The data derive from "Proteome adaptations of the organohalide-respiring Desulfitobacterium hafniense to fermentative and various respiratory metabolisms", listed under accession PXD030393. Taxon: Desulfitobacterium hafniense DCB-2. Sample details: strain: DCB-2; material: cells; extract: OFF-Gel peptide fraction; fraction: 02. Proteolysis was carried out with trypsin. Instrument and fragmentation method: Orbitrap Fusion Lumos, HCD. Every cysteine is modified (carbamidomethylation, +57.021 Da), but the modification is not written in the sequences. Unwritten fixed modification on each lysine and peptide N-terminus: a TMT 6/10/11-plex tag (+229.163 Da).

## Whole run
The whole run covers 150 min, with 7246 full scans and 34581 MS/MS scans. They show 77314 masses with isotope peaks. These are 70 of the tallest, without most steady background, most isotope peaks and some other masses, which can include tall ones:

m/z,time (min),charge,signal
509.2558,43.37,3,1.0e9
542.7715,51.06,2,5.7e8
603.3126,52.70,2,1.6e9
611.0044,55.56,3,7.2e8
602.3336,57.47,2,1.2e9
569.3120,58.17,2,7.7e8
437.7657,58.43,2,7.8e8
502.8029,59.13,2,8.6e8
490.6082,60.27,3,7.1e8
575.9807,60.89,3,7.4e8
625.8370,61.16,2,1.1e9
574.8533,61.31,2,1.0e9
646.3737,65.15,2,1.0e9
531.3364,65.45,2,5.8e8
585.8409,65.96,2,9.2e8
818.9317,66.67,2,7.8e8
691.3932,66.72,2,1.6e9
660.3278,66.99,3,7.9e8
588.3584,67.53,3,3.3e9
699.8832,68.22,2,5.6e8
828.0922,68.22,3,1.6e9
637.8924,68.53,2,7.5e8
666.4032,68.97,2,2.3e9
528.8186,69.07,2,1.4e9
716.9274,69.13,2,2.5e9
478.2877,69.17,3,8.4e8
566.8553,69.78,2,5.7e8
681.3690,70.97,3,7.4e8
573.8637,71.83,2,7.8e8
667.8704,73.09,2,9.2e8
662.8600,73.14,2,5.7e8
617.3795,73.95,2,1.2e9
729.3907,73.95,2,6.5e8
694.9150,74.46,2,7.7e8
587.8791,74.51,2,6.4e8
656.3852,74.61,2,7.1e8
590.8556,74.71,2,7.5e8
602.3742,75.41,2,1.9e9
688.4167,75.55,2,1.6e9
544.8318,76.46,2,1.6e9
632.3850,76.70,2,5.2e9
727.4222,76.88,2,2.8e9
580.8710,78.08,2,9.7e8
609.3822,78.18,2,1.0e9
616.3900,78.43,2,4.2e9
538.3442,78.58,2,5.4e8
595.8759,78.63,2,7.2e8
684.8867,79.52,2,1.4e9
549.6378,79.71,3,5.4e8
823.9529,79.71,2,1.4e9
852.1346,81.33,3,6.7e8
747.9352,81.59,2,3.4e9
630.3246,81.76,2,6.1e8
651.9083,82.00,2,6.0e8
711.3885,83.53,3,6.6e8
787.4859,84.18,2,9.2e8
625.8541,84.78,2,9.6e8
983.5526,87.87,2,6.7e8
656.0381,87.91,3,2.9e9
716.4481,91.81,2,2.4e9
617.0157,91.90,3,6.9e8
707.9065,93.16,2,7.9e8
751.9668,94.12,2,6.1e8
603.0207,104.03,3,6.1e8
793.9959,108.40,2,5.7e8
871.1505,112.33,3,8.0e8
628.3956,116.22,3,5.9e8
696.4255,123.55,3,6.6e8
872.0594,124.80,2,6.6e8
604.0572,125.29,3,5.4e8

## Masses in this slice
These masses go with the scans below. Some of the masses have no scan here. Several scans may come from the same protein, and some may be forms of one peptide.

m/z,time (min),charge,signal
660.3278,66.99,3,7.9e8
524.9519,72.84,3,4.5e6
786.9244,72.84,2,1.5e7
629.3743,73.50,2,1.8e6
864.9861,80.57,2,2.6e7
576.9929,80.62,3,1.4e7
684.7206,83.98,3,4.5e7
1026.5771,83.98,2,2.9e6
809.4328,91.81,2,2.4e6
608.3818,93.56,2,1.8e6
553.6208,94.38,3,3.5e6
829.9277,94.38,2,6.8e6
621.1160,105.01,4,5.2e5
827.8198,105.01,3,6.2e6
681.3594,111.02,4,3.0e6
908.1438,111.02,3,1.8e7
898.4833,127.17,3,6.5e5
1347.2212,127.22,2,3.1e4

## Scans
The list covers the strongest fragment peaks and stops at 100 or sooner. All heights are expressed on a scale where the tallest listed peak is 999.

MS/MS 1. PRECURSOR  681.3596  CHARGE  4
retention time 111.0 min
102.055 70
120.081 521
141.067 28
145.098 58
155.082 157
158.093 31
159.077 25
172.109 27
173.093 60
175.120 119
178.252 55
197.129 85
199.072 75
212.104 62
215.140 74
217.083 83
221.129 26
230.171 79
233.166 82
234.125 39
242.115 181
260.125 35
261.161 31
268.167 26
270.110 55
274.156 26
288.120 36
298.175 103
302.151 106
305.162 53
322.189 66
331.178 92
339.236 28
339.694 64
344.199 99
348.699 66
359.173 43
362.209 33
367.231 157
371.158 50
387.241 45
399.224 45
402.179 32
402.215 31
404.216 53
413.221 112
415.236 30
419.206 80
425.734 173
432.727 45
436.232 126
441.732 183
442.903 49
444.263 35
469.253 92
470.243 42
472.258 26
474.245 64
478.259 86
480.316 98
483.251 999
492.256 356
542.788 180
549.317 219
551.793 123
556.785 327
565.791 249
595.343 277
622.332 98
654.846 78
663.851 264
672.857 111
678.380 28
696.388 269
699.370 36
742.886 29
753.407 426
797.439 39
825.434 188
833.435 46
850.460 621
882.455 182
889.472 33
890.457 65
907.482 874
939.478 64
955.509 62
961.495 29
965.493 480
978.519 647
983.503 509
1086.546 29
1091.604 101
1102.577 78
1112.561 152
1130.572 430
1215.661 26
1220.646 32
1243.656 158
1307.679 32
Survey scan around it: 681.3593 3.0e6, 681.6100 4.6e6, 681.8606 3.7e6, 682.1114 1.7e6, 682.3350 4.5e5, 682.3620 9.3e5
Leading candidate: HLDTEGTFITASEIAGPGFINFR
Est. probability: 0.99
Competing matches: none
Source protein: Arginine--tRNA ligase (argS, B8FZ89)
Annotation:
m/z 483.251: b_7-H2O^2
m/z 907.482: y_8
m/z 978.519: y_9
m/z 850.460: y_7
m/z 120.081: F immonium
m/z 983.503: b_7
m/z 965.493: b_7-H2O
m/z 1130.572: b_8
m/z 753.407: y_6
m/z 492.256: b_7^2
m/z 556.785: b_8-H2O^2
m/z 595.343: b_3
m/z 696.388: b_4
m/z 663.851: b_10-H2O^2
m/z 565.791: b_8^2
m/z 549.317: y_4
m/z 825.434: b_5
m/z 441.732: b_6^2
m/z 882.455: b_6
m/z 242.115: int TAS-H2O
m/z 425.734: y_7^2
m/z 1243.656: b_9
m/z 155.082: int GP
m/z 367.231: b_1
m/z 1112.561: b_8-H2O
m/z 436.232: y_3
m/z 175.120: y_1
m/z 413.221: b_5^2
m/z 672.857: b_10^2
m/z 302.151: int PGF
m/z 298.175: b_3^2
m/z 1091.604: y_10
m/z 344.199: int TFI-H2O
m/z 622.332: b_9^2
m/z 480.316: b_2
m/z 197.129: int IT-H2O
m/z 217.083: int DT
m/z 233.166: int FI-CO
m/z 419.206: y_3-NH3
m/z 230.171: intact tag
m/z 1102.577: a_8
m/z 199.072: int DT-H2O
m/z 215.140: int IT
m/z 102.055: E immonium
m/z 322.189: y_2
m/z 348.699: b_4^2
m/z 890.457: y_8-NH3
m/z 339.694: b_4-H2O^2
m/z 212.104: int GPG
m/z 955.509: a_7
m/z 173.093: int TA
m/z 145.098: int TA-CO
m/z 270.110: int TEG-H2O
m/z 305.162: y_2-NH3
m/z 404.216: b_5-H2O^2
m/z 833.435: y_7-NH3
m/z 432.727: b_6-H2O^2
m/z 359.173: int GPGF
m/z 797.439: a_5
m/z 288.120: int TEG
m/z 699.370: b_11-H2O^2
m/z 260.125: int TAS
m/z 362.209: int TFI
m/z 1220.646: y_11
m/z 1307.679: y_12
m/z 158.093: y_1-NH3
m/z 261.161: int FI
m/z 415.236: int PGFI
m/z 742.886: b_12-H2O^2
m/z 961.495: y_9-NH3
m/z 339.236: a_1
m/z 141.067: int GT-H2O
m/z 678.380: b_4-H2O
m/z 1215.661: a_9
m/z 159.077: int GT

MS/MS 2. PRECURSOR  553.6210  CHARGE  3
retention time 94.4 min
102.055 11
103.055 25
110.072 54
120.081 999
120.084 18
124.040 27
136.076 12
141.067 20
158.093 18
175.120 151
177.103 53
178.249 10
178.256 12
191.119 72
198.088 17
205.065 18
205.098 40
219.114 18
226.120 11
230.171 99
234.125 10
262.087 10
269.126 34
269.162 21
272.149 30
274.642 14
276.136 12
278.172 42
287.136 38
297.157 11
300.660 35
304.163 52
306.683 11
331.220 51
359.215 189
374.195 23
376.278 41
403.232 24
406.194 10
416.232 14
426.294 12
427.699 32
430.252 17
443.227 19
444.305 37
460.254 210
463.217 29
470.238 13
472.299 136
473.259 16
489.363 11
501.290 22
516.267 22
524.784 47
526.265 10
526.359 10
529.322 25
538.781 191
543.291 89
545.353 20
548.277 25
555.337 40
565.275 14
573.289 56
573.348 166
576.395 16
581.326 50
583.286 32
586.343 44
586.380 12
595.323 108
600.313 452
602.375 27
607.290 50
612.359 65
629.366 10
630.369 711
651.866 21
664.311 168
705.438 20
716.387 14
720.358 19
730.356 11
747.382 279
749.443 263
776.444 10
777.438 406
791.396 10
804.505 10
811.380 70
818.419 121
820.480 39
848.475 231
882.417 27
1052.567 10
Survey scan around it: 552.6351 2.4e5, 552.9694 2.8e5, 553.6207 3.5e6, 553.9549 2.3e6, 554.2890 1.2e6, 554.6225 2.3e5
Leading candidate: ELTGFAFGM[Oxidation]GVER
Est. probability: 0.99
Competing matches: none
Source protein: Phenylalanine--tRNA ligase alpha subunit (pheS, B8G0L8)
Annotation:
m/z 120.081: F immonium
m/z 630.369: b_4
m/z 600.313: y_6-CH4SO
m/z 777.438: b_5
m/z 747.382: y_7-CH4SO
m/z 749.443: a_5
m/z 848.475: b_6
m/z 460.254: y_4
m/z 359.215: b_1
m/z 664.311: y_6
m/z 573.348: b_3
m/z 175.120: y_1
m/z 472.299: b_2
m/z 818.419: y_8-CH4SO
m/z 230.171: intact tag
m/z 543.291: y_5-CH4SO
m/z 191.119: int FA-CO
m/z 811.380: y_7
m/z 612.359: b_4-H2O
m/z 177.103: int GF-CO
m/z 304.163: y_2
m/z 331.220: a_1
m/z 607.290: y_5
m/z 555.337: b_3-H2O
m/z 205.098: int GF
m/z 820.480: a_6
m/z 287.136: y_2-NH3
m/z 444.305: a_2
m/z 602.375: a_4
m/z 882.417: y_8
m/z 403.232: y_3
m/z 374.195: y_7-CH4SO^2
m/z 545.353: a_3
m/z 443.227: y_4-NH3
m/z 158.093: y_1-NH3
m/z 205.065: int GM[Oxidation]
m/z 219.114: int FA
m/z 276.136: int GFA
m/z 102.055: E immonium
m/z 262.087: int GM[Oxidation]G
m/z 1052.567: b_8
m/z 406.194: y_7^2

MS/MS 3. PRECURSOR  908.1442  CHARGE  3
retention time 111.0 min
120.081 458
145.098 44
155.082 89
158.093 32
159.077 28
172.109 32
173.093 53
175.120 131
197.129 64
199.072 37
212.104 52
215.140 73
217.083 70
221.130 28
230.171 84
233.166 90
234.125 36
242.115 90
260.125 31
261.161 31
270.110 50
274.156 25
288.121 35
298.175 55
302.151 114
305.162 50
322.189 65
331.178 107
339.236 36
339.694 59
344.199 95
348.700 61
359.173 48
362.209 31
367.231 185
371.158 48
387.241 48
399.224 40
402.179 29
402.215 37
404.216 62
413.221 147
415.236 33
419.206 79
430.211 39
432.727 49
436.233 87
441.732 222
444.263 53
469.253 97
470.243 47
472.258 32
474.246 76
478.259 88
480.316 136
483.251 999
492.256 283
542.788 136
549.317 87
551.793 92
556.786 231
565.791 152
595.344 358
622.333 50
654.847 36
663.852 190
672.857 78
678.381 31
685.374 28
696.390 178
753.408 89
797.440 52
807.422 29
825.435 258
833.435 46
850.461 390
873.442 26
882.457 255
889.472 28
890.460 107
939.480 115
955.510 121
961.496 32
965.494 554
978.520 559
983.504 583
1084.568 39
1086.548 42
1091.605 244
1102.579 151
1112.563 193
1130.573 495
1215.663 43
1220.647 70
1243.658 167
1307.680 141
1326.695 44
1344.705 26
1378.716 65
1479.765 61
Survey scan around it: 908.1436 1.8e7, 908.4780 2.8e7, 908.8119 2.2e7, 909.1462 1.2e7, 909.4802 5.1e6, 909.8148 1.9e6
Same neutral mass as scan 1, at another charge and at about the same time. Recurring here: that scan's y_3, y_4, y_6, y_7, y_9, y_10, y_11 and y_12.
Leading candidate: HLDTEGTFITASEIAGPGFINFR
Est. probability: 0.95
Competing matches: none
Source protein: Arginine--tRNA ligase (argS, B8FZ89)
Annotation:
m/z 483.251: b_7-H2O^2
m/z 983.504: b_7
m/z 978.520: y_9
m/z 965.494: b_7-H2O
m/z 1130.573: b_8
m/z 120.081: F immonium
m/z 850.461: y_7
m/z 595.344: b_3
m/z 492.256: b_7^2
m/z 825.435: b_5
m/z 882.457: b_6
m/z 1091.605: y_10
m/z 556.786: b_8-H2O^2
m/z 441.732: b_6^2
m/z 1112.563: b_8-H2O
m/z 663.852: b_10-H2O^2
m/z 367.231: b_1
m/z 696.390: b_4
m/z 1243.658: b_9
m/z 565.791: b_8^2
m/z 1102.579: a_8
m/z 413.221: b_5^2
m/z 1307.680: y_12
m/z 480.316: b_2
m/z 175.120: y_1
m/z 955.510: a_7
m/z 302.151: int PGF
m/z 890.460: y_8-NH3
m/z 344.199: int TFI-H2O
m/z 242.115: int TAS-H2O
m/z 233.166: int FI-CO
m/z 155.082: int GP
m/z 753.408: y_6
m/z 549.317: y_4
m/z 436.233: y_3
m/z 230.171: intact tag
m/z 419.206: y_3-NH3
m/z 672.857: b_10^2
m/z 215.140: int IT
m/z 1220.647: y_11
m/z 217.083: int DT
m/z 322.189: y_2
m/z 1378.716: y_13
m/z 197.129: int IT-H2O
m/z 404.216: b_5-H2O^2
m/z 348.700: b_4^2
m/z 1479.765: y_14
m/z 339.694: b_4-H2O^2
m/z 298.175: b_3^2
m/z 173.093: int TA
m/z 212.104: int GPG
m/z 797.440: a_5
m/z 270.110: int TEG-H2O
m/z 622.333: b_9^2
m/z 305.162: y_2-NH3
m/z 432.727: b_6-H2O^2
m/z 359.173: int GPGF
m/z 833.435: y_7-NH3
m/z 1326.695: b_10-H2O
m/z 145.098: int TA-CO
m/z 1215.663: a_9
m/z 199.072: int DT-H2O
m/z 339.236: a_1
m/z 288.121: int TEG
m/z 415.236: int PGFI
m/z 158.093: y_1-NH3
m/z 961.496: y_9-NH3
m/z 678.381: b_4-H2O
m/z 260.125: int TAS
m/z 261.161: int FI
m/z 362.209: int TFI
m/z 807.422: b_5-H2O
m/z 159.077: int GT
m/z 1344.705: b_10

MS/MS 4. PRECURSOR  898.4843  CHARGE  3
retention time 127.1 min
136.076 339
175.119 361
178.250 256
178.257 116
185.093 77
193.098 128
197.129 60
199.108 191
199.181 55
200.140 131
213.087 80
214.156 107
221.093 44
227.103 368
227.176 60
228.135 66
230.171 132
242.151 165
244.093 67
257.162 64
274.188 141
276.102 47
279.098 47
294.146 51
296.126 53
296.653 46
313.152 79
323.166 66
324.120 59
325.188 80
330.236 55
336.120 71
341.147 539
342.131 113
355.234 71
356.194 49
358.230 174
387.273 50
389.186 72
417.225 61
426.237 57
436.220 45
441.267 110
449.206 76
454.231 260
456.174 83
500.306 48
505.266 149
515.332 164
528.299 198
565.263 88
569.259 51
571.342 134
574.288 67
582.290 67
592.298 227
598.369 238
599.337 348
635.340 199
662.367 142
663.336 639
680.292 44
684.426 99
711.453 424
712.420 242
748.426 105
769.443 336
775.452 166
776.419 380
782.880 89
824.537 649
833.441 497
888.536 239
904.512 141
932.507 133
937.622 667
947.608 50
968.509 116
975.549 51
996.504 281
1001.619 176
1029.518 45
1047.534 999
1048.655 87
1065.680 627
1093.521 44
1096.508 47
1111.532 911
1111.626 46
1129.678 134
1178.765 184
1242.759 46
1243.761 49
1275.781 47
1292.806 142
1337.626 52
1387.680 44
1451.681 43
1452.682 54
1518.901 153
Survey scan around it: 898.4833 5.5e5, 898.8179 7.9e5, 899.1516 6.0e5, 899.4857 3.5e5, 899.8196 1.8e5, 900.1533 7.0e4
Leading candidate: GAM[Oxidation]SALGYDPENLQIILM[Oxidation]QLVR
Est. probability: 0.99
Competing matches: none
Source protein: Arginine--tRNA ligase (argS, B8FZ89)
Annotation:
m/z 1047.534: b_9-CH4SO
m/z 1111.532: b_9
m/z 937.622: y_8-CH4SO
m/z 824.537: y_7-CH4SO
m/z 663.336: b_5
m/z 1065.680: y_9-CH4SO
m/z 341.147: int PEN
m/z 833.441: b_7
m/z 711.453: y_6-CH4SO
m/z 776.419: b_6
m/z 175.119: y_1
m/z 599.337: b_5-CH4SO
m/z 136.076: Y immonium
m/z 769.443: b_7-CH4SO
m/z 996.504: b_8
m/z 454.231: int PENL
m/z 712.420: b_6-CH4SO
m/z 888.536: y_7
m/z 598.369: y_5-CH4SO
m/z 592.298: b_4
m/z 635.340: a_5
m/z 528.299: b_4-CH4SO
m/z 1178.765: y_10-CH4SO
m/z 1001.619: y_8
m/z 358.230: b_2
m/z 775.452: y_6
m/z 242.151: int ALG
m/z 515.332: y_4
m/z 1518.901: y_13-CH4SO
m/z 505.266: b_3
m/z 1292.806: y_11-CH4SO
m/z 662.367: y_5
m/z 274.188: y_2
m/z 1129.678: y_9
m/z 932.507: b_8-CH4SO
m/z 230.171: intact tag
m/z 968.509: a_8
m/z 342.131: int DPE
m/z 441.267: b_3-CH4SO
m/z 748.426: a_6
m/z 456.174: int DPEN
m/z 449.206: int LGYD
m/z 389.186: int LM[Oxidation]Q
m/z 336.120: int GYD
m/z 355.234: int LQI
m/z 574.288: b_4-H2O
m/z 582.290: int PENLQ
m/z 257.162: y_2-NH3
m/z 324.120: int DPE-H2O
m/z 330.236: a_2
m/z 1452.682: b_12 isotope
m/z 1337.626: b_11
m/z 387.273: y_3
m/z 1243.761: y_10 isotope
m/z 356.194: int NLQ
m/z 1242.759: y_10
m/z 1387.680: b_12-CH4SO
m/z 1093.521: b_9-H2O
m/z 1451.681: b_12

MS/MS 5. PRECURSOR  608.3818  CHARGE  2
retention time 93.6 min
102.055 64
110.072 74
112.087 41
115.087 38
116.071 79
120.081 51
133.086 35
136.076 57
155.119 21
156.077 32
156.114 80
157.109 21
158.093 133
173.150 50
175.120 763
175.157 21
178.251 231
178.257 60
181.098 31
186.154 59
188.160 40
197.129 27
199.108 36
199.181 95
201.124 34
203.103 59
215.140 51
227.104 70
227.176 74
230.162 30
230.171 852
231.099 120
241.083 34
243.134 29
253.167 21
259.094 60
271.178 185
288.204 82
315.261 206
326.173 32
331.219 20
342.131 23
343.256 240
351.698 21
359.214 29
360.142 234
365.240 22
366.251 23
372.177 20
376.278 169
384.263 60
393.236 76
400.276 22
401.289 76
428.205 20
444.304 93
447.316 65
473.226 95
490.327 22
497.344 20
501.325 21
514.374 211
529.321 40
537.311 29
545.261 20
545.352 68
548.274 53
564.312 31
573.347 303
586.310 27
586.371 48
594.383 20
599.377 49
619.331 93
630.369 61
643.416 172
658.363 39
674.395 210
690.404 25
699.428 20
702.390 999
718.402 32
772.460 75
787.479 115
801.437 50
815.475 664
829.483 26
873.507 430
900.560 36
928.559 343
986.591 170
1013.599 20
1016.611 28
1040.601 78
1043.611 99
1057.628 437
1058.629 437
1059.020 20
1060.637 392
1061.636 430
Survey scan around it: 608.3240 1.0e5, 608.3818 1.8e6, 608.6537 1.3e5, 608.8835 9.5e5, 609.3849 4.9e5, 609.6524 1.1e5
Leading candidate: ITEEILLR
Est. probability: 0.99
Competing matches: none
Source protein: Phenylalanine--tRNA ligase alpha subunit (pheS, B8G0L8)
Annotation:
m/z 702.390: b_4
m/z 230.171: intact tag
m/z 175.120: y_1
m/z 815.475: b_5
m/z 873.507: y_7
m/z 928.559: b_6
m/z 573.347: b_3
m/z 343.256: b_1
m/z 360.142: int TEE
m/z 514.374: y_4
m/z 674.395: a_4
m/z 315.261: a_1
m/z 271.178: y_2-NH3
m/z 643.416: y_5
m/z 158.093: y_1-NH3
m/z 231.099: int TE
m/z 787.479: a_5
m/z 473.226: int TEEI
m/z 199.181: int IL-CO
m/z 444.304: b_2
m/z 288.204: y_2
m/z 401.289: y_3
m/z 772.460: y_6
m/z 227.176: int IL
m/z 545.352: a_3
m/z 102.055: E immonium
m/z 384.263: y_3-NH3
m/z 259.094: int EE
m/z 203.103: int TE-CO
m/z 215.140: int EI-CO
m/z 599.377: p-H2O^2
m/z 112.087: R-NH3 immonium
m/z 900.560: a_6
m/z 241.083: int EE-H2O
m/z 243.134: int EI
m/z 342.131: int TEE-H2O
m/z 157.109: y_1-H2O
m/z 372.177: int EEI
m/z 497.344: y_4-NH3

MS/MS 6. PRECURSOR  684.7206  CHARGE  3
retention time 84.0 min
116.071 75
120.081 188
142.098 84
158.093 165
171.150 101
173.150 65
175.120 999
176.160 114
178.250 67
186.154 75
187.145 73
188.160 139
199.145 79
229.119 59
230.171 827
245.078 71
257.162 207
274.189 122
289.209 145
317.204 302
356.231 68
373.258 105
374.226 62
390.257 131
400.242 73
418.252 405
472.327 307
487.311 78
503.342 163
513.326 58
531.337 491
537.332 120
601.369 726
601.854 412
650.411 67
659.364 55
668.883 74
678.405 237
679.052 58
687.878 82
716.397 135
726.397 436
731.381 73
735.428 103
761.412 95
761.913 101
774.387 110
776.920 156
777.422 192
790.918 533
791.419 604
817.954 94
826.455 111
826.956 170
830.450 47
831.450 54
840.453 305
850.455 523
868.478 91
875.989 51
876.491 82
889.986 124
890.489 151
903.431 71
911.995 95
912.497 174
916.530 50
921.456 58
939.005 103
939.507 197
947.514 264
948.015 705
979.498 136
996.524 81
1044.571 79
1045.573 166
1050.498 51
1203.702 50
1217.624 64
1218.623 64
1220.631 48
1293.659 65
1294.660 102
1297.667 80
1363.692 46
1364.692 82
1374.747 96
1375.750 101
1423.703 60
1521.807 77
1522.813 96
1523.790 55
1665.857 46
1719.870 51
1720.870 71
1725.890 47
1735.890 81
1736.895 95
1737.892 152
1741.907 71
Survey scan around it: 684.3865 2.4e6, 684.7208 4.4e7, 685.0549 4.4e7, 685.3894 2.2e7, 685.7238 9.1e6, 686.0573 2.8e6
Leading candidate: STLFGDEKDEVVVR
Est. probability: 0.99
Competing matches: none
Source protein: Arginine--tRNA ligase (argS, B8FZ89)
Annotation:
m/z 175.120: y_1
m/z 230.171: intact tag
m/z 601.369: y_5
m/z 791.419: b_10^2 isotope
m/z 790.918: b_10^2
m/z 850.455: b_6
m/z 531.337: b_3
m/z 726.397: b_9^2
m/z 601.854: y_8^2
m/z 418.252: b_2
m/z 472.327: y_4
m/z 840.453: b_11^2
m/z 317.204: b_1
m/z 678.405: b_4
m/z 257.162: y_2-NH3
m/z 120.081: F immonium
m/z 158.093: y_1-NH3
m/z 503.342: a_3
m/z 890.489: b_12^2 isotope
m/z 289.209: a_1
m/z 979.498: b_7
m/z 716.397: y_6
m/z 390.257: a_2
m/z 889.986: b_12^2
m/z 274.189: y_2
m/z 537.332: y_7^2
m/z 373.258: y_3
m/z 735.428: b_5
m/z 761.913: y_11^2 isotope
m/z 1375.750: y_10 isotope
m/z 171.150: int VV-CO
m/z 1522.813: y_11 isotope
m/z 1374.747: y_10
m/z 761.412: y_11^2
m/z 817.954: y_12^2
m/z 868.478: y_13^2
m/z 687.878: y_10^2
m/z 199.145: int VV
m/z 487.311: int EK
m/z 1521.807: y_11
m/z 668.883: b_8^2
m/z 400.242: b_2-H2O
m/z 731.381: int EKDE
m/z 245.078: int DE
m/z 356.231: y_3-NH3
m/z 650.411: a_4
m/z 229.119: int EV
m/z 513.326: b_3-H2O
m/z 679.052: p-NH3^3
m/z 659.364: y_9^2
m/z 831.450: b_11-H2O^2

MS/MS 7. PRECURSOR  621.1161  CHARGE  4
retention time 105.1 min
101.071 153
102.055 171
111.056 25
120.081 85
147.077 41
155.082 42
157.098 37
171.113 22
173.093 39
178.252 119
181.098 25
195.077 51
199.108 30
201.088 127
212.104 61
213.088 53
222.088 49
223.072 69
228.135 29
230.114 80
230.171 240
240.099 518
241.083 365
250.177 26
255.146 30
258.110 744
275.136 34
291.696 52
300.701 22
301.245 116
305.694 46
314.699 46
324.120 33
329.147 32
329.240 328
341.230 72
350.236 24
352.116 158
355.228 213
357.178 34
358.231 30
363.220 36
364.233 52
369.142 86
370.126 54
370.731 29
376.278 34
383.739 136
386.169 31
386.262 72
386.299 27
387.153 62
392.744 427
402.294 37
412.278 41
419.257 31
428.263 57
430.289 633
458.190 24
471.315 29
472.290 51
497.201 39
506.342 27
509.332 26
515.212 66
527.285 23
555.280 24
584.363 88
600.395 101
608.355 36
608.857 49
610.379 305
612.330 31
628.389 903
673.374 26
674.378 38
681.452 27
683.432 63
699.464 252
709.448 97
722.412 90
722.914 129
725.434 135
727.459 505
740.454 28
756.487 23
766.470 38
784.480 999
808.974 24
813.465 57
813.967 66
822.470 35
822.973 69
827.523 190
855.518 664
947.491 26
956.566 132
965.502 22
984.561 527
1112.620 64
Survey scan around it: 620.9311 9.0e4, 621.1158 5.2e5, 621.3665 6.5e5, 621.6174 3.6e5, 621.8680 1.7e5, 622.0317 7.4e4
Leading candidate: QLEEEKLDISLPGVSLPR
Est. probability: 0.90
Competing matches: none
Source protein: Phenylalanine--tRNA ligase alpha subunit (pheS, B8G0L8)
Annotation:
m/z 230.171: intact tag
m/z 102.055: E immonium
m/z 101.071: Q immonium
m/z 725.434: y_7
m/z 722.914: b_8^2 isotope
m/z 722.412: b_8^2
m/z 822.973: b_10^2 isotope
m/z 813.967: b_10-H2O^2 isotope
m/z 813.465: b_10-H2O^2
m/z 472.290: y_4
m/z 608.857: b_6^2 isotope
m/z 363.220: y_7^2
m/z 608.355: b_6^2
m/z 822.470: b_10^2
m/z 255.146: y_2-NH3
m/z 358.231: b_1
m/z 228.135: y_4-NH3^2
m/z 471.315: b_2

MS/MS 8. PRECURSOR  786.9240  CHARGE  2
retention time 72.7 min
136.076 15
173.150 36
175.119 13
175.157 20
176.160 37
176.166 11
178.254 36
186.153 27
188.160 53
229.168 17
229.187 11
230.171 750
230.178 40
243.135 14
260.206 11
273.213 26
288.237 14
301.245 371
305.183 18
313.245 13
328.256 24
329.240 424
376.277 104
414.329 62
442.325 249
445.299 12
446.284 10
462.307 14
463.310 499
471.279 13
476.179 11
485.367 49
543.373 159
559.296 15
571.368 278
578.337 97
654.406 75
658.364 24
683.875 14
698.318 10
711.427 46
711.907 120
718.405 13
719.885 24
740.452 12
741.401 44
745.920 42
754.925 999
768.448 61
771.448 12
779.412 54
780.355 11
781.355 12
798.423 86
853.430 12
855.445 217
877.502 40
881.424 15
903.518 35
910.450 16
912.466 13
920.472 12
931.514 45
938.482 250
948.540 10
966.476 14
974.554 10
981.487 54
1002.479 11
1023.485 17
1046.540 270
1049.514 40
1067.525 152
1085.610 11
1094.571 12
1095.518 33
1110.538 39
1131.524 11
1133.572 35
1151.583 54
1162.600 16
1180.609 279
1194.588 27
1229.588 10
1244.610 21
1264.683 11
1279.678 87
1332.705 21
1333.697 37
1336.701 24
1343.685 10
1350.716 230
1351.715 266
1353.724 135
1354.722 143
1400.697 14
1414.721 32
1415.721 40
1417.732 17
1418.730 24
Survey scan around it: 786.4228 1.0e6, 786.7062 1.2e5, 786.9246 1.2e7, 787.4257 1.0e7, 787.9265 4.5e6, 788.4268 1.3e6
Leading candidate: VLEM[Oxidation]GGYDSK
Est. probability: 0.99
Competing matches: none
Source protein: Phenylalanine--tRNA ligase alpha subunit (pheS, B8G0L8)
Annotation:
m/z 754.925: p-CH4SO^2
m/z 230.171: intact tag
m/z 463.310: y_2
m/z 329.240: b_1
m/z 301.245: a_1
m/z 1180.609: y_9-CH4SO
m/z 571.368: b_3
m/z 1046.540: b_8-CH4SO
m/z 938.482: y_7-CH4SO
m/z 442.325: b_2
m/z 855.445: y_6
m/z 543.373: a_3
m/z 1067.525: y_8-CH4SO
m/z 376.277: y_1
m/z 578.337: y_3
m/z 798.423: y_5
m/z 654.406: b_4-CH4SO
m/z 414.329: a_2
m/z 768.448: b_6-CH4SO
m/z 711.427: b_5-CH4SO
m/z 931.514: b_7-CH4SO
m/z 741.401: y_4
m/z 1110.538: b_8
m/z 1133.572: b_9-CH4SO
m/z 1244.610: y_9
m/z 136.076: Y immonium
m/z 718.405: b_4
m/z 445.299: y_2-H2O
m/z 1002.479: y_7
m/z 1131.524: y_8
m/z 446.284: y_2-NH3

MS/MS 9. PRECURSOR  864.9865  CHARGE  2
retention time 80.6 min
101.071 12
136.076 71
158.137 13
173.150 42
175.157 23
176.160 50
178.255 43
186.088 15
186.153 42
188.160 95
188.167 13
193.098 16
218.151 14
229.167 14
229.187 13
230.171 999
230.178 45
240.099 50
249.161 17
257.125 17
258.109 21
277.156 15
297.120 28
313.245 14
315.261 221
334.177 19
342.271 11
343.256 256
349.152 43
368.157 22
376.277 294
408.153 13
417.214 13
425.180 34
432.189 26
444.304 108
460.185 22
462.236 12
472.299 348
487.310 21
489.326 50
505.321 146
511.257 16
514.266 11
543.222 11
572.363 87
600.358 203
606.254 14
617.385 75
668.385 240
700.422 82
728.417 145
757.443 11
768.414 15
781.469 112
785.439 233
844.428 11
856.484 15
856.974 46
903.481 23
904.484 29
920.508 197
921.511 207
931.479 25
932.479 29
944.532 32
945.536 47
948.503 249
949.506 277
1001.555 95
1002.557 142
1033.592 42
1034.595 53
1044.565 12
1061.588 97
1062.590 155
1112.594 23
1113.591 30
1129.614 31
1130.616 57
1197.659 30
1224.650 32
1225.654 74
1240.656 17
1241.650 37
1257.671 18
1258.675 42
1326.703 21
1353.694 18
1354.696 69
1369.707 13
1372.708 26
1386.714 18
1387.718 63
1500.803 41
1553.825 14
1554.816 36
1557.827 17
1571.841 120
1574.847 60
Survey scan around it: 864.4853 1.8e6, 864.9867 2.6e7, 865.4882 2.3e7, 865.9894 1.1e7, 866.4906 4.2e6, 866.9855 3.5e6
Leading candidate: LEQQGYIYEK
Est. probability: 0.99
Competing matches: none
Source protein: Arginine--tRNA ligase (argS, B8FZ89)
Annotation:
m/z 230.171: intact tag
m/z 472.299: b_2
m/z 376.277: y_1
m/z 949.506: b_6 isotope
m/z 343.256: b_1
m/z 948.503: b_6
m/z 668.385: y_3
m/z 785.439: b_5
m/z 315.261: a_1
m/z 921.511: a_6 isotope
m/z 600.358: b_3
m/z 920.508: a_6
m/z 505.321: y_2
m/z 728.417: b_4
m/z 781.469: y_4
m/z 444.304: a_2
m/z 1061.588: b_7
m/z 1001.555: y_6
m/z 572.363: a_3
m/z 700.422: a_4
m/z 136.076: Y immonium
m/z 1034.595: a_7 isotope
m/z 240.099: int EQ-H2O
m/z 349.152: int QGY
m/z 1033.592: a_7
m/z 1224.650: b_8
m/z 944.532: y_5
m/z 1129.614: y_7
m/z 1113.591: y_7-NH3 isotope
m/z 932.479: b_6-NH3 isotope
m/z 931.479: b_6-NH3
m/z 1112.594: y_7-NH3
m/z 487.310: y_2-H2O
m/z 258.109: int EQ
m/z 334.177: int GYI
m/z 1353.694: b_9
m/z 1257.671: y_8
m/z 1386.714: y_9
m/z 249.161: int YI-CO
m/z 257.125: int QQ
m/z 1240.656: y_8-NH3
m/z 277.156: int YI
m/z 768.414: b_5-NH3
m/z 186.088: int QG
m/z 101.071: Q immonium
m/z 462.236: int QGYI
m/z 1044.565: b_7-NH3
m/z 757.443: a_5

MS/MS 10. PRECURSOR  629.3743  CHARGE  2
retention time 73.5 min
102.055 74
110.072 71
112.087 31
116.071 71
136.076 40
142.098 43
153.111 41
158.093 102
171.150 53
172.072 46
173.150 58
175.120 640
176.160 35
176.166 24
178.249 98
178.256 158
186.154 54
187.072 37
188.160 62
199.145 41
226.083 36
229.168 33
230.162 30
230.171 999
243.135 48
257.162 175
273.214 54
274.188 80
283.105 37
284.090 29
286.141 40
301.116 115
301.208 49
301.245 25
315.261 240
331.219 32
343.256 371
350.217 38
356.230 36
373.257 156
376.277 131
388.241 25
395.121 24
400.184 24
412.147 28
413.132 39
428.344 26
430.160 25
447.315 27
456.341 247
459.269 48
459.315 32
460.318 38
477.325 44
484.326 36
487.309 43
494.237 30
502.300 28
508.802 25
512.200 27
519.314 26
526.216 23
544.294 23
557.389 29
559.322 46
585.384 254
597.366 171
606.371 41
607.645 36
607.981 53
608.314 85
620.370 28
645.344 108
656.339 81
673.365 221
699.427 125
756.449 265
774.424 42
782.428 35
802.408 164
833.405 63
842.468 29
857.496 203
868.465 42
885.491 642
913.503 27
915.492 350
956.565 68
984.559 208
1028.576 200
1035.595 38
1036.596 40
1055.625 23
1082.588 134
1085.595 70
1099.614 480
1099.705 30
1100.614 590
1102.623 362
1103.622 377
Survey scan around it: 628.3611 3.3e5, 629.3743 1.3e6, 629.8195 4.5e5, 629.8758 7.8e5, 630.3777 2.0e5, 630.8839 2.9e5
Leading candidate: LIQ[Deamidated]NGEVVR
Est. probability: 0.99
Competing matches: none
Source protein: Arginine--tRNA ligase (argS, B8FZ89)
Annotation:
m/z 230.171: intact tag
m/z 885.491: b_6
m/z 175.120: y_1
m/z 343.256: b_1
m/z 915.492: y_8
m/z 756.449: b_5
m/z 585.384: b_3
m/z 456.341: b_2
m/z 315.261: a_1
m/z 673.365: y_6
m/z 984.559: b_7
m/z 857.496: a_6
m/z 257.162: y_2-NH3
m/z 802.408: y_7
m/z 373.257: y_3
m/z 699.427: b_4
m/z 301.116: int Q[Deamidated]NG
m/z 158.093: y_1-NH3
m/z 656.339: y_6-NH3
m/z 274.188: y_2
m/z 102.055: E immonium
m/z 956.565: a_7
m/z 171.150: int VV-CO
m/z 243.135: int IQ[Deamidated]
m/z 559.322: y_5
m/z 172.072: int NG
m/z 868.465: b_6-NH3
m/z 199.145: int VV
m/z 286.141: int GEV
m/z 187.072: int GE
m/z 356.230: y_3-NH3
m/z 112.087: R-NH3 immonium
m/z 557.389: a_3
m/z 502.300: y_4
m/z 620.370: p-H2O^2
m/z 428.344: a_2
m/z 430.160: int Q[Deamidated]NGE
m/z 400.184: int NGEV

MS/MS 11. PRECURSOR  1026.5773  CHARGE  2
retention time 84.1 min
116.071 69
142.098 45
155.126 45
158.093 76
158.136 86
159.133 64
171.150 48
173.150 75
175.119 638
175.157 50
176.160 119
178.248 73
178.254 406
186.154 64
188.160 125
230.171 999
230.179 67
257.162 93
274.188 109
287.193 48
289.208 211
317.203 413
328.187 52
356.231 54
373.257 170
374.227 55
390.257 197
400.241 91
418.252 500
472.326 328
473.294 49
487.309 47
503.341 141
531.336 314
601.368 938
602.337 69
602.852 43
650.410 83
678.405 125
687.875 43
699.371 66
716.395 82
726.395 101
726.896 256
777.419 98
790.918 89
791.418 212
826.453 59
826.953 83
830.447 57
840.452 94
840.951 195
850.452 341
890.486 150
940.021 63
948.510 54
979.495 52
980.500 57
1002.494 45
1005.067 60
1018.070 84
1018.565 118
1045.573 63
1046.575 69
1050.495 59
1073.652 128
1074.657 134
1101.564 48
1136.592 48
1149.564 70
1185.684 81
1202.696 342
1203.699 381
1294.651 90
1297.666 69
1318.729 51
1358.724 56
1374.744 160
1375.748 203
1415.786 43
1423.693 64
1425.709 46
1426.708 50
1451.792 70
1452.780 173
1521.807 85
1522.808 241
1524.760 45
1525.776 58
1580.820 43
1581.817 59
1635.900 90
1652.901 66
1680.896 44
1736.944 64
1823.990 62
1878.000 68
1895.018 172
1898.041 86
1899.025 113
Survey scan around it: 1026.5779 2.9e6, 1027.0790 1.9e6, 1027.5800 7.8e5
Same neutral mass as scan 6, at another charge and at about the same time. Shared peaks include scan 6's y_2, y_3, y_4, y_5, y_6, y_10, y_10^2 and y_11.
Leading candidate: STLFGDEKDEVVVR
Est. probability: 0.99
Competing matches: none
Source protein: Arginine--tRNA ligase (argS, B8FZ89)
Annotation:
m/z 230.171: intact tag
m/z 601.368: y_5
m/z 175.119: y_1
m/z 418.252: b_2
m/z 317.203: b_1
m/z 1203.699: y_8 isotope
m/z 1202.696: y_8
m/z 850.452: b_6
m/z 472.326: y_4
m/z 531.336: b_3
m/z 289.208: a_1
m/z 1375.748: y_10 isotope
m/z 390.257: a_2
m/z 373.257: y_3
m/z 1374.744: y_10
m/z 503.341: a_3
m/z 1074.657: y_7 isotope
m/z 1073.652: y_7
m/z 678.405: b_4
m/z 1018.565: p-NH3^2 isotope
m/z 274.188: y_2
m/z 726.395: b_9^2
m/z 840.452: b_11^2
m/z 257.162: y_2-NH3
m/z 400.241: b_2-H2O
m/z 790.918: b_10^2
m/z 1521.807: y_11
m/z 1018.070: p-NH3^2
m/z 650.410: a_4
m/z 716.395: y_6
m/z 158.093: y_1-NH3
m/z 1451.792: b_9
m/z 602.337: int DEK
m/z 699.371: y_6-NH3
m/z 1581.817: b_10 isotope
m/z 980.500: b_7 isotope
m/z 356.231: y_3-NH3
m/z 328.187: int EVV
m/z 979.495: b_7
m/z 473.294: int KD
m/z 487.309: int EK
m/z 687.875: y_10^2
m/z 1580.820: b_10

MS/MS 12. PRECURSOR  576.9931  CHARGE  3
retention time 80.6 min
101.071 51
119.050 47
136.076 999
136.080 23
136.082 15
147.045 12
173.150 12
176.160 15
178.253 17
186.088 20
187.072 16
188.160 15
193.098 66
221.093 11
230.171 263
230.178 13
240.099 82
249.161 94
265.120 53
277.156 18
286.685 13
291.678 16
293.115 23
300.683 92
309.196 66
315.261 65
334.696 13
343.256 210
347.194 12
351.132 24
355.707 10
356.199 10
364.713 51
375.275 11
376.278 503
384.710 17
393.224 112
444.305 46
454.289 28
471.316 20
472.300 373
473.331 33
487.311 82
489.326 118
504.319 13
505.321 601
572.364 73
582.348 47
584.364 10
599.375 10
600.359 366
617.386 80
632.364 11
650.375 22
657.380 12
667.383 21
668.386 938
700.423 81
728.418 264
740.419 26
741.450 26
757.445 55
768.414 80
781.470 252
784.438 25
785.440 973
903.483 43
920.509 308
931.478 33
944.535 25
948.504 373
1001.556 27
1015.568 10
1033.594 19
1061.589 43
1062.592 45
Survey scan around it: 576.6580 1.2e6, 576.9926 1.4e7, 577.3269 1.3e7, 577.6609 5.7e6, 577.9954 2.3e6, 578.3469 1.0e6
The same neutral mass as scan 9, at another charge and at about the same time. The peaks in common include that scan's b_6, b_7, y_1, y_2, y_3, y_4, y_5 and y_6.
Leading candidate: LEQQGYIYEK
Est. probability: 0.99
Competing matches: none
Source protein: Arginine--tRNA ligase (argS, B8FZ89)
Annotation:
m/z 136.076: Y immonium
m/z 785.440: b_5
m/z 668.386: y_3
m/z 505.321: y_2
m/z 376.278: y_1
m/z 472.300: b_2
m/z 948.504: b_6
m/z 600.359: b_3
m/z 920.509: a_6
m/z 728.418: b_4
m/z 230.171: intact tag
m/z 781.470: y_4
m/z 343.256: b_1
m/z 249.161: int YI-CO
m/z 487.311: y_2-H2O
m/z 700.423: a_4
m/z 768.414: b_5-NH3
m/z 572.364: a_3
m/z 193.098: int GY-CO
m/z 315.261: a_1
m/z 757.445: a_5
m/z 265.120: int YE-CO
m/z 101.071: Q immonium
m/z 582.348: b_3-H2O
m/z 444.305: a_2
m/z 1062.592: b_7 isotope
m/z 1061.589: b_7
m/z 931.478: b_6-NH3
m/z 454.289: b_2-H2O
m/z 1001.556: y_6
m/z 944.535: y_5
m/z 293.115: int YE
m/z 650.375: y_3-H2O
m/z 186.088: int QG
m/z 1033.594: a_7
m/z 277.156: int YI
m/z 334.696: y_3^2
m/z 221.093: int GY

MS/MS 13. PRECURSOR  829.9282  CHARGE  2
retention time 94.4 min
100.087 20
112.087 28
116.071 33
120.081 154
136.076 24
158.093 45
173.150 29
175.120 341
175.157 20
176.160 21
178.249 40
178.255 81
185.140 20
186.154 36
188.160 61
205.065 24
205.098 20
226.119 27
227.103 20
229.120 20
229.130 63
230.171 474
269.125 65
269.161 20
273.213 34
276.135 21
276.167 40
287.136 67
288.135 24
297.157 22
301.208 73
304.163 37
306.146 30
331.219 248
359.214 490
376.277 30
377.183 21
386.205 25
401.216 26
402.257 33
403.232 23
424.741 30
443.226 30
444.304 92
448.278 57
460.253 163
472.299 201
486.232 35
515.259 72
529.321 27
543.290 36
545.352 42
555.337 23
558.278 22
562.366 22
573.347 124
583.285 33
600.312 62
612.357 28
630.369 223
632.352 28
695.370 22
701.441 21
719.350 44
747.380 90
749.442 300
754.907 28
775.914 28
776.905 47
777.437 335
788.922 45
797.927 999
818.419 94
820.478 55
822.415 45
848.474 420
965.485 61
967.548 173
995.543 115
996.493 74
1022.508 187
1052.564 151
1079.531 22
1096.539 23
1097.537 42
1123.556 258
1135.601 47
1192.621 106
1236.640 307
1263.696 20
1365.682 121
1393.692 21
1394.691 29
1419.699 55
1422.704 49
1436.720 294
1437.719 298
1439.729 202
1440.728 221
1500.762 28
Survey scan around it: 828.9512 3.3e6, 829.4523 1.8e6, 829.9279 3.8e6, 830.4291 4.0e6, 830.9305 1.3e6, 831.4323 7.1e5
The same neutral mass as scan 2, in a different charge state and at about the same time. Shared peaks include that scan's b_4, b_5, b_6, b_8, y_1, y_2, y_3 and y_4.
Leading candidate: ELTGFAFGM[Oxidation]GVER
Est. probability: 0.99
Competing matches: none
Source protein: Phenylalanine--tRNA ligase alpha subunit (pheS, B8G0L8)
Annotation:
m/z 797.927: p-CH4SO^2
m/z 359.214: b_1
m/z 230.171: intact tag
m/z 848.474: b_6
m/z 175.120: y_1
m/z 777.437: b_5
m/z 1236.640: y_12-CH4SO
m/z 749.442: a_5
m/z 1123.556: y_11-CH4SO
m/z 331.219: a_1
m/z 630.369: b_4
m/z 472.299: b_2
m/z 1022.508: y_10-CH4SO
m/z 967.548: a_7
m/z 460.253: y_4
m/z 120.081: F immonium
m/z 1052.564: b_8
m/z 573.347: b_3
m/z 995.543: b_7
m/z 1192.621: b_10-CH4SO
m/z 818.419: y_8-CH4SO
m/z 444.304: a_2
m/z 747.380: y_7-CH4SO
m/z 287.136: y_2-NH3
m/z 600.312: y_6-CH4SO
m/z 965.485: y_9-CH4SO
m/z 820.478: a_6
m/z 1135.601: b_9-CH4SO
m/z 158.093: y_1-NH3
m/z 545.352: a_3
m/z 304.163: y_2
m/z 543.290: y_5-CH4SO
m/z 443.226: y_4-NH3
m/z 306.146: int TGF
m/z 612.357: b_4-H2O
m/z 112.087: R-NH3 immonium
m/z 386.205: y_3-NH3
m/z 288.135: int TGF-H2O
m/z 555.337: b_3-H2O
m/z 403.232: y_3
m/z 276.135: int GFA
m/z 377.183: int TGFA

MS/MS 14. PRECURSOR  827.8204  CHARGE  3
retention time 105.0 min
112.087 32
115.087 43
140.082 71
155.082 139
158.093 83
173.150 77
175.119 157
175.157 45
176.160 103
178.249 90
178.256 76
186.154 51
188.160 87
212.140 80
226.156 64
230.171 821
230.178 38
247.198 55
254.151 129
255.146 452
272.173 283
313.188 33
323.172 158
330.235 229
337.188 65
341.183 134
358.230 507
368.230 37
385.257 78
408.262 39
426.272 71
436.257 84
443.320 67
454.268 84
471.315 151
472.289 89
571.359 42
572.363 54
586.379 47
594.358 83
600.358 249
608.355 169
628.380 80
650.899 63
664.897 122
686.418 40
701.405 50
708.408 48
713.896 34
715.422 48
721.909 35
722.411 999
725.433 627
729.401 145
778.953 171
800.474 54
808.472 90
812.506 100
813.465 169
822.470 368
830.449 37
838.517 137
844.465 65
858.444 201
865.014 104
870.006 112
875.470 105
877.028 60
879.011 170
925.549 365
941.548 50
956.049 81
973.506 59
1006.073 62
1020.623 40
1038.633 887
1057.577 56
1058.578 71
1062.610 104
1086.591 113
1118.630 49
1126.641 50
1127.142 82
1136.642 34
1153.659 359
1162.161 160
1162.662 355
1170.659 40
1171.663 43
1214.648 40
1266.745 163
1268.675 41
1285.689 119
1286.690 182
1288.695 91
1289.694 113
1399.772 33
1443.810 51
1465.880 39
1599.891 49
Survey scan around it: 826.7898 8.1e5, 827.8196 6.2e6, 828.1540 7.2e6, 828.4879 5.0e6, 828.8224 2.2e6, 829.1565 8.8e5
The same neutral mass as scan 7, at another charge and at about the same time. Recurring here: scan 7's b_1, b_2, b_6^2, b_8^2, b_10^2, y_4 and y_7.
Leading candidate: QLEEEKLDISLPGVSLPR
Est. probability: 0.99
Competing matches: none
Source protein: Phenylalanine--tRNA ligase alpha subunit (pheS, B8G0L8)
Annotation:
m/z 722.411: b_8^2
m/z 1038.633: y_10
m/z 230.171: intact tag
m/z 725.433: y_7
m/z 358.230: b_1
m/z 255.146: y_2-NH3
m/z 822.470: b_10^2
m/z 925.549: y_9
m/z 1153.659: y_11
m/z 272.173: y_2
m/z 600.358: b_3
m/z 330.235: a_1
m/z 858.444: b_5
m/z 778.953: b_9^2
m/z 879.011: b_11^2
m/z 608.355: b_6^2
m/z 813.465: b_10-H2O^2
m/z 1266.745: y_12
m/z 175.119: y_1
m/z 471.315: b_2
m/z 729.401: b_4
m/z 155.082: int PG
m/z 838.517: y_8
m/z 341.183: int PGVS
m/z 254.151: int PGV
m/z 664.897: b_7^2
m/z 870.006: b_11-H2O^2
m/z 1062.610: y_17^2
m/z 812.506: y_13^2
m/z 472.289: y_4
m/z 454.268: int PGVSL
m/z 158.093: y_1-NH3
m/z 956.049: b_13^2
m/z 628.380: y_6
m/z 385.257: y_3
m/z 443.320: a_2
m/z 1006.073: y_16^2
m/z 877.028: y_14^2
m/z 572.363: a_3
m/z 1443.810: b_8
m/z 701.405: a_4
m/z 941.548: y_15^2
m/z 715.422: int EKLD
m/z 708.408: y_7-NH3
m/z 586.379: int KLD
m/z 571.359: y_5
m/z 1020.623: y_10-H2O
m/z 368.230: y_3-NH3
m/z 830.449: a_5
m/z 1136.642: y_11-NH3
m/z 713.896: b_8-NH3^2
m/z 112.087: R-NH3 immonium

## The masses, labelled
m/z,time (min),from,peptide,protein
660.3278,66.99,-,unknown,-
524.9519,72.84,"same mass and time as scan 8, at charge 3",VLEM[Oxidation]GGYDSK,pheS
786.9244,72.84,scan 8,VLEM[Oxidation]GGYDSK,pheS
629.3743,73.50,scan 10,LIQ[Deamidated]NGEVVR,argS
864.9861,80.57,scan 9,LEQQGYIYEK,argS
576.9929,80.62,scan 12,LEQQGYIYEK,argS
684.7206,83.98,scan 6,STLFGDEKDEVVVR,argS
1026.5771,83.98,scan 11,STLFGDEKDEVVVR,argS
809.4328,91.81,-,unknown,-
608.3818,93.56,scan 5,ITEEILLR,pheS
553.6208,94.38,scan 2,ELTGFAFGM[Oxidation]GVER,pheS
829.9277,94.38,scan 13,ELTGFAFGM[Oxidation]GVER,pheS
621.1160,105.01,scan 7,QLEEEKLDISLPGVSLPR,pheS
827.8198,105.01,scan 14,QLEEEKLDISLPGVSLPR,pheS
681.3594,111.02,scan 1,HLDTEGTFITASEIAGPGFINFR,argS
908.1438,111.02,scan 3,HLDTEGTFITASEIAGPGFINFR,argS
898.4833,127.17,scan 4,GAM[Oxidation]SALGYDPENLQIILM[Oxidation]QLVR,argS
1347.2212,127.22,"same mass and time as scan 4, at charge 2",GAM[Oxidation]SALGYDPENLQIILM[Oxidation]QLVR,argS

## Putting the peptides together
- Scans 1, 3, 4, 6, 9, 10, 11 and 12: 5 peptides of Arginine--tRNA ligase (argS, B8FZ89). These scans cover residues 75-97, 282-291, 299-312 and 355-385 of its 561 residues.
- Scans 2, 5, 7, 8, 13 and 14: 4 peptides of Phenylalanine--tRNA ligase alpha subunit (pheS, B8G0L8). These scans cover residues 87-104, 161-168 and 293-315 of its 340 residues.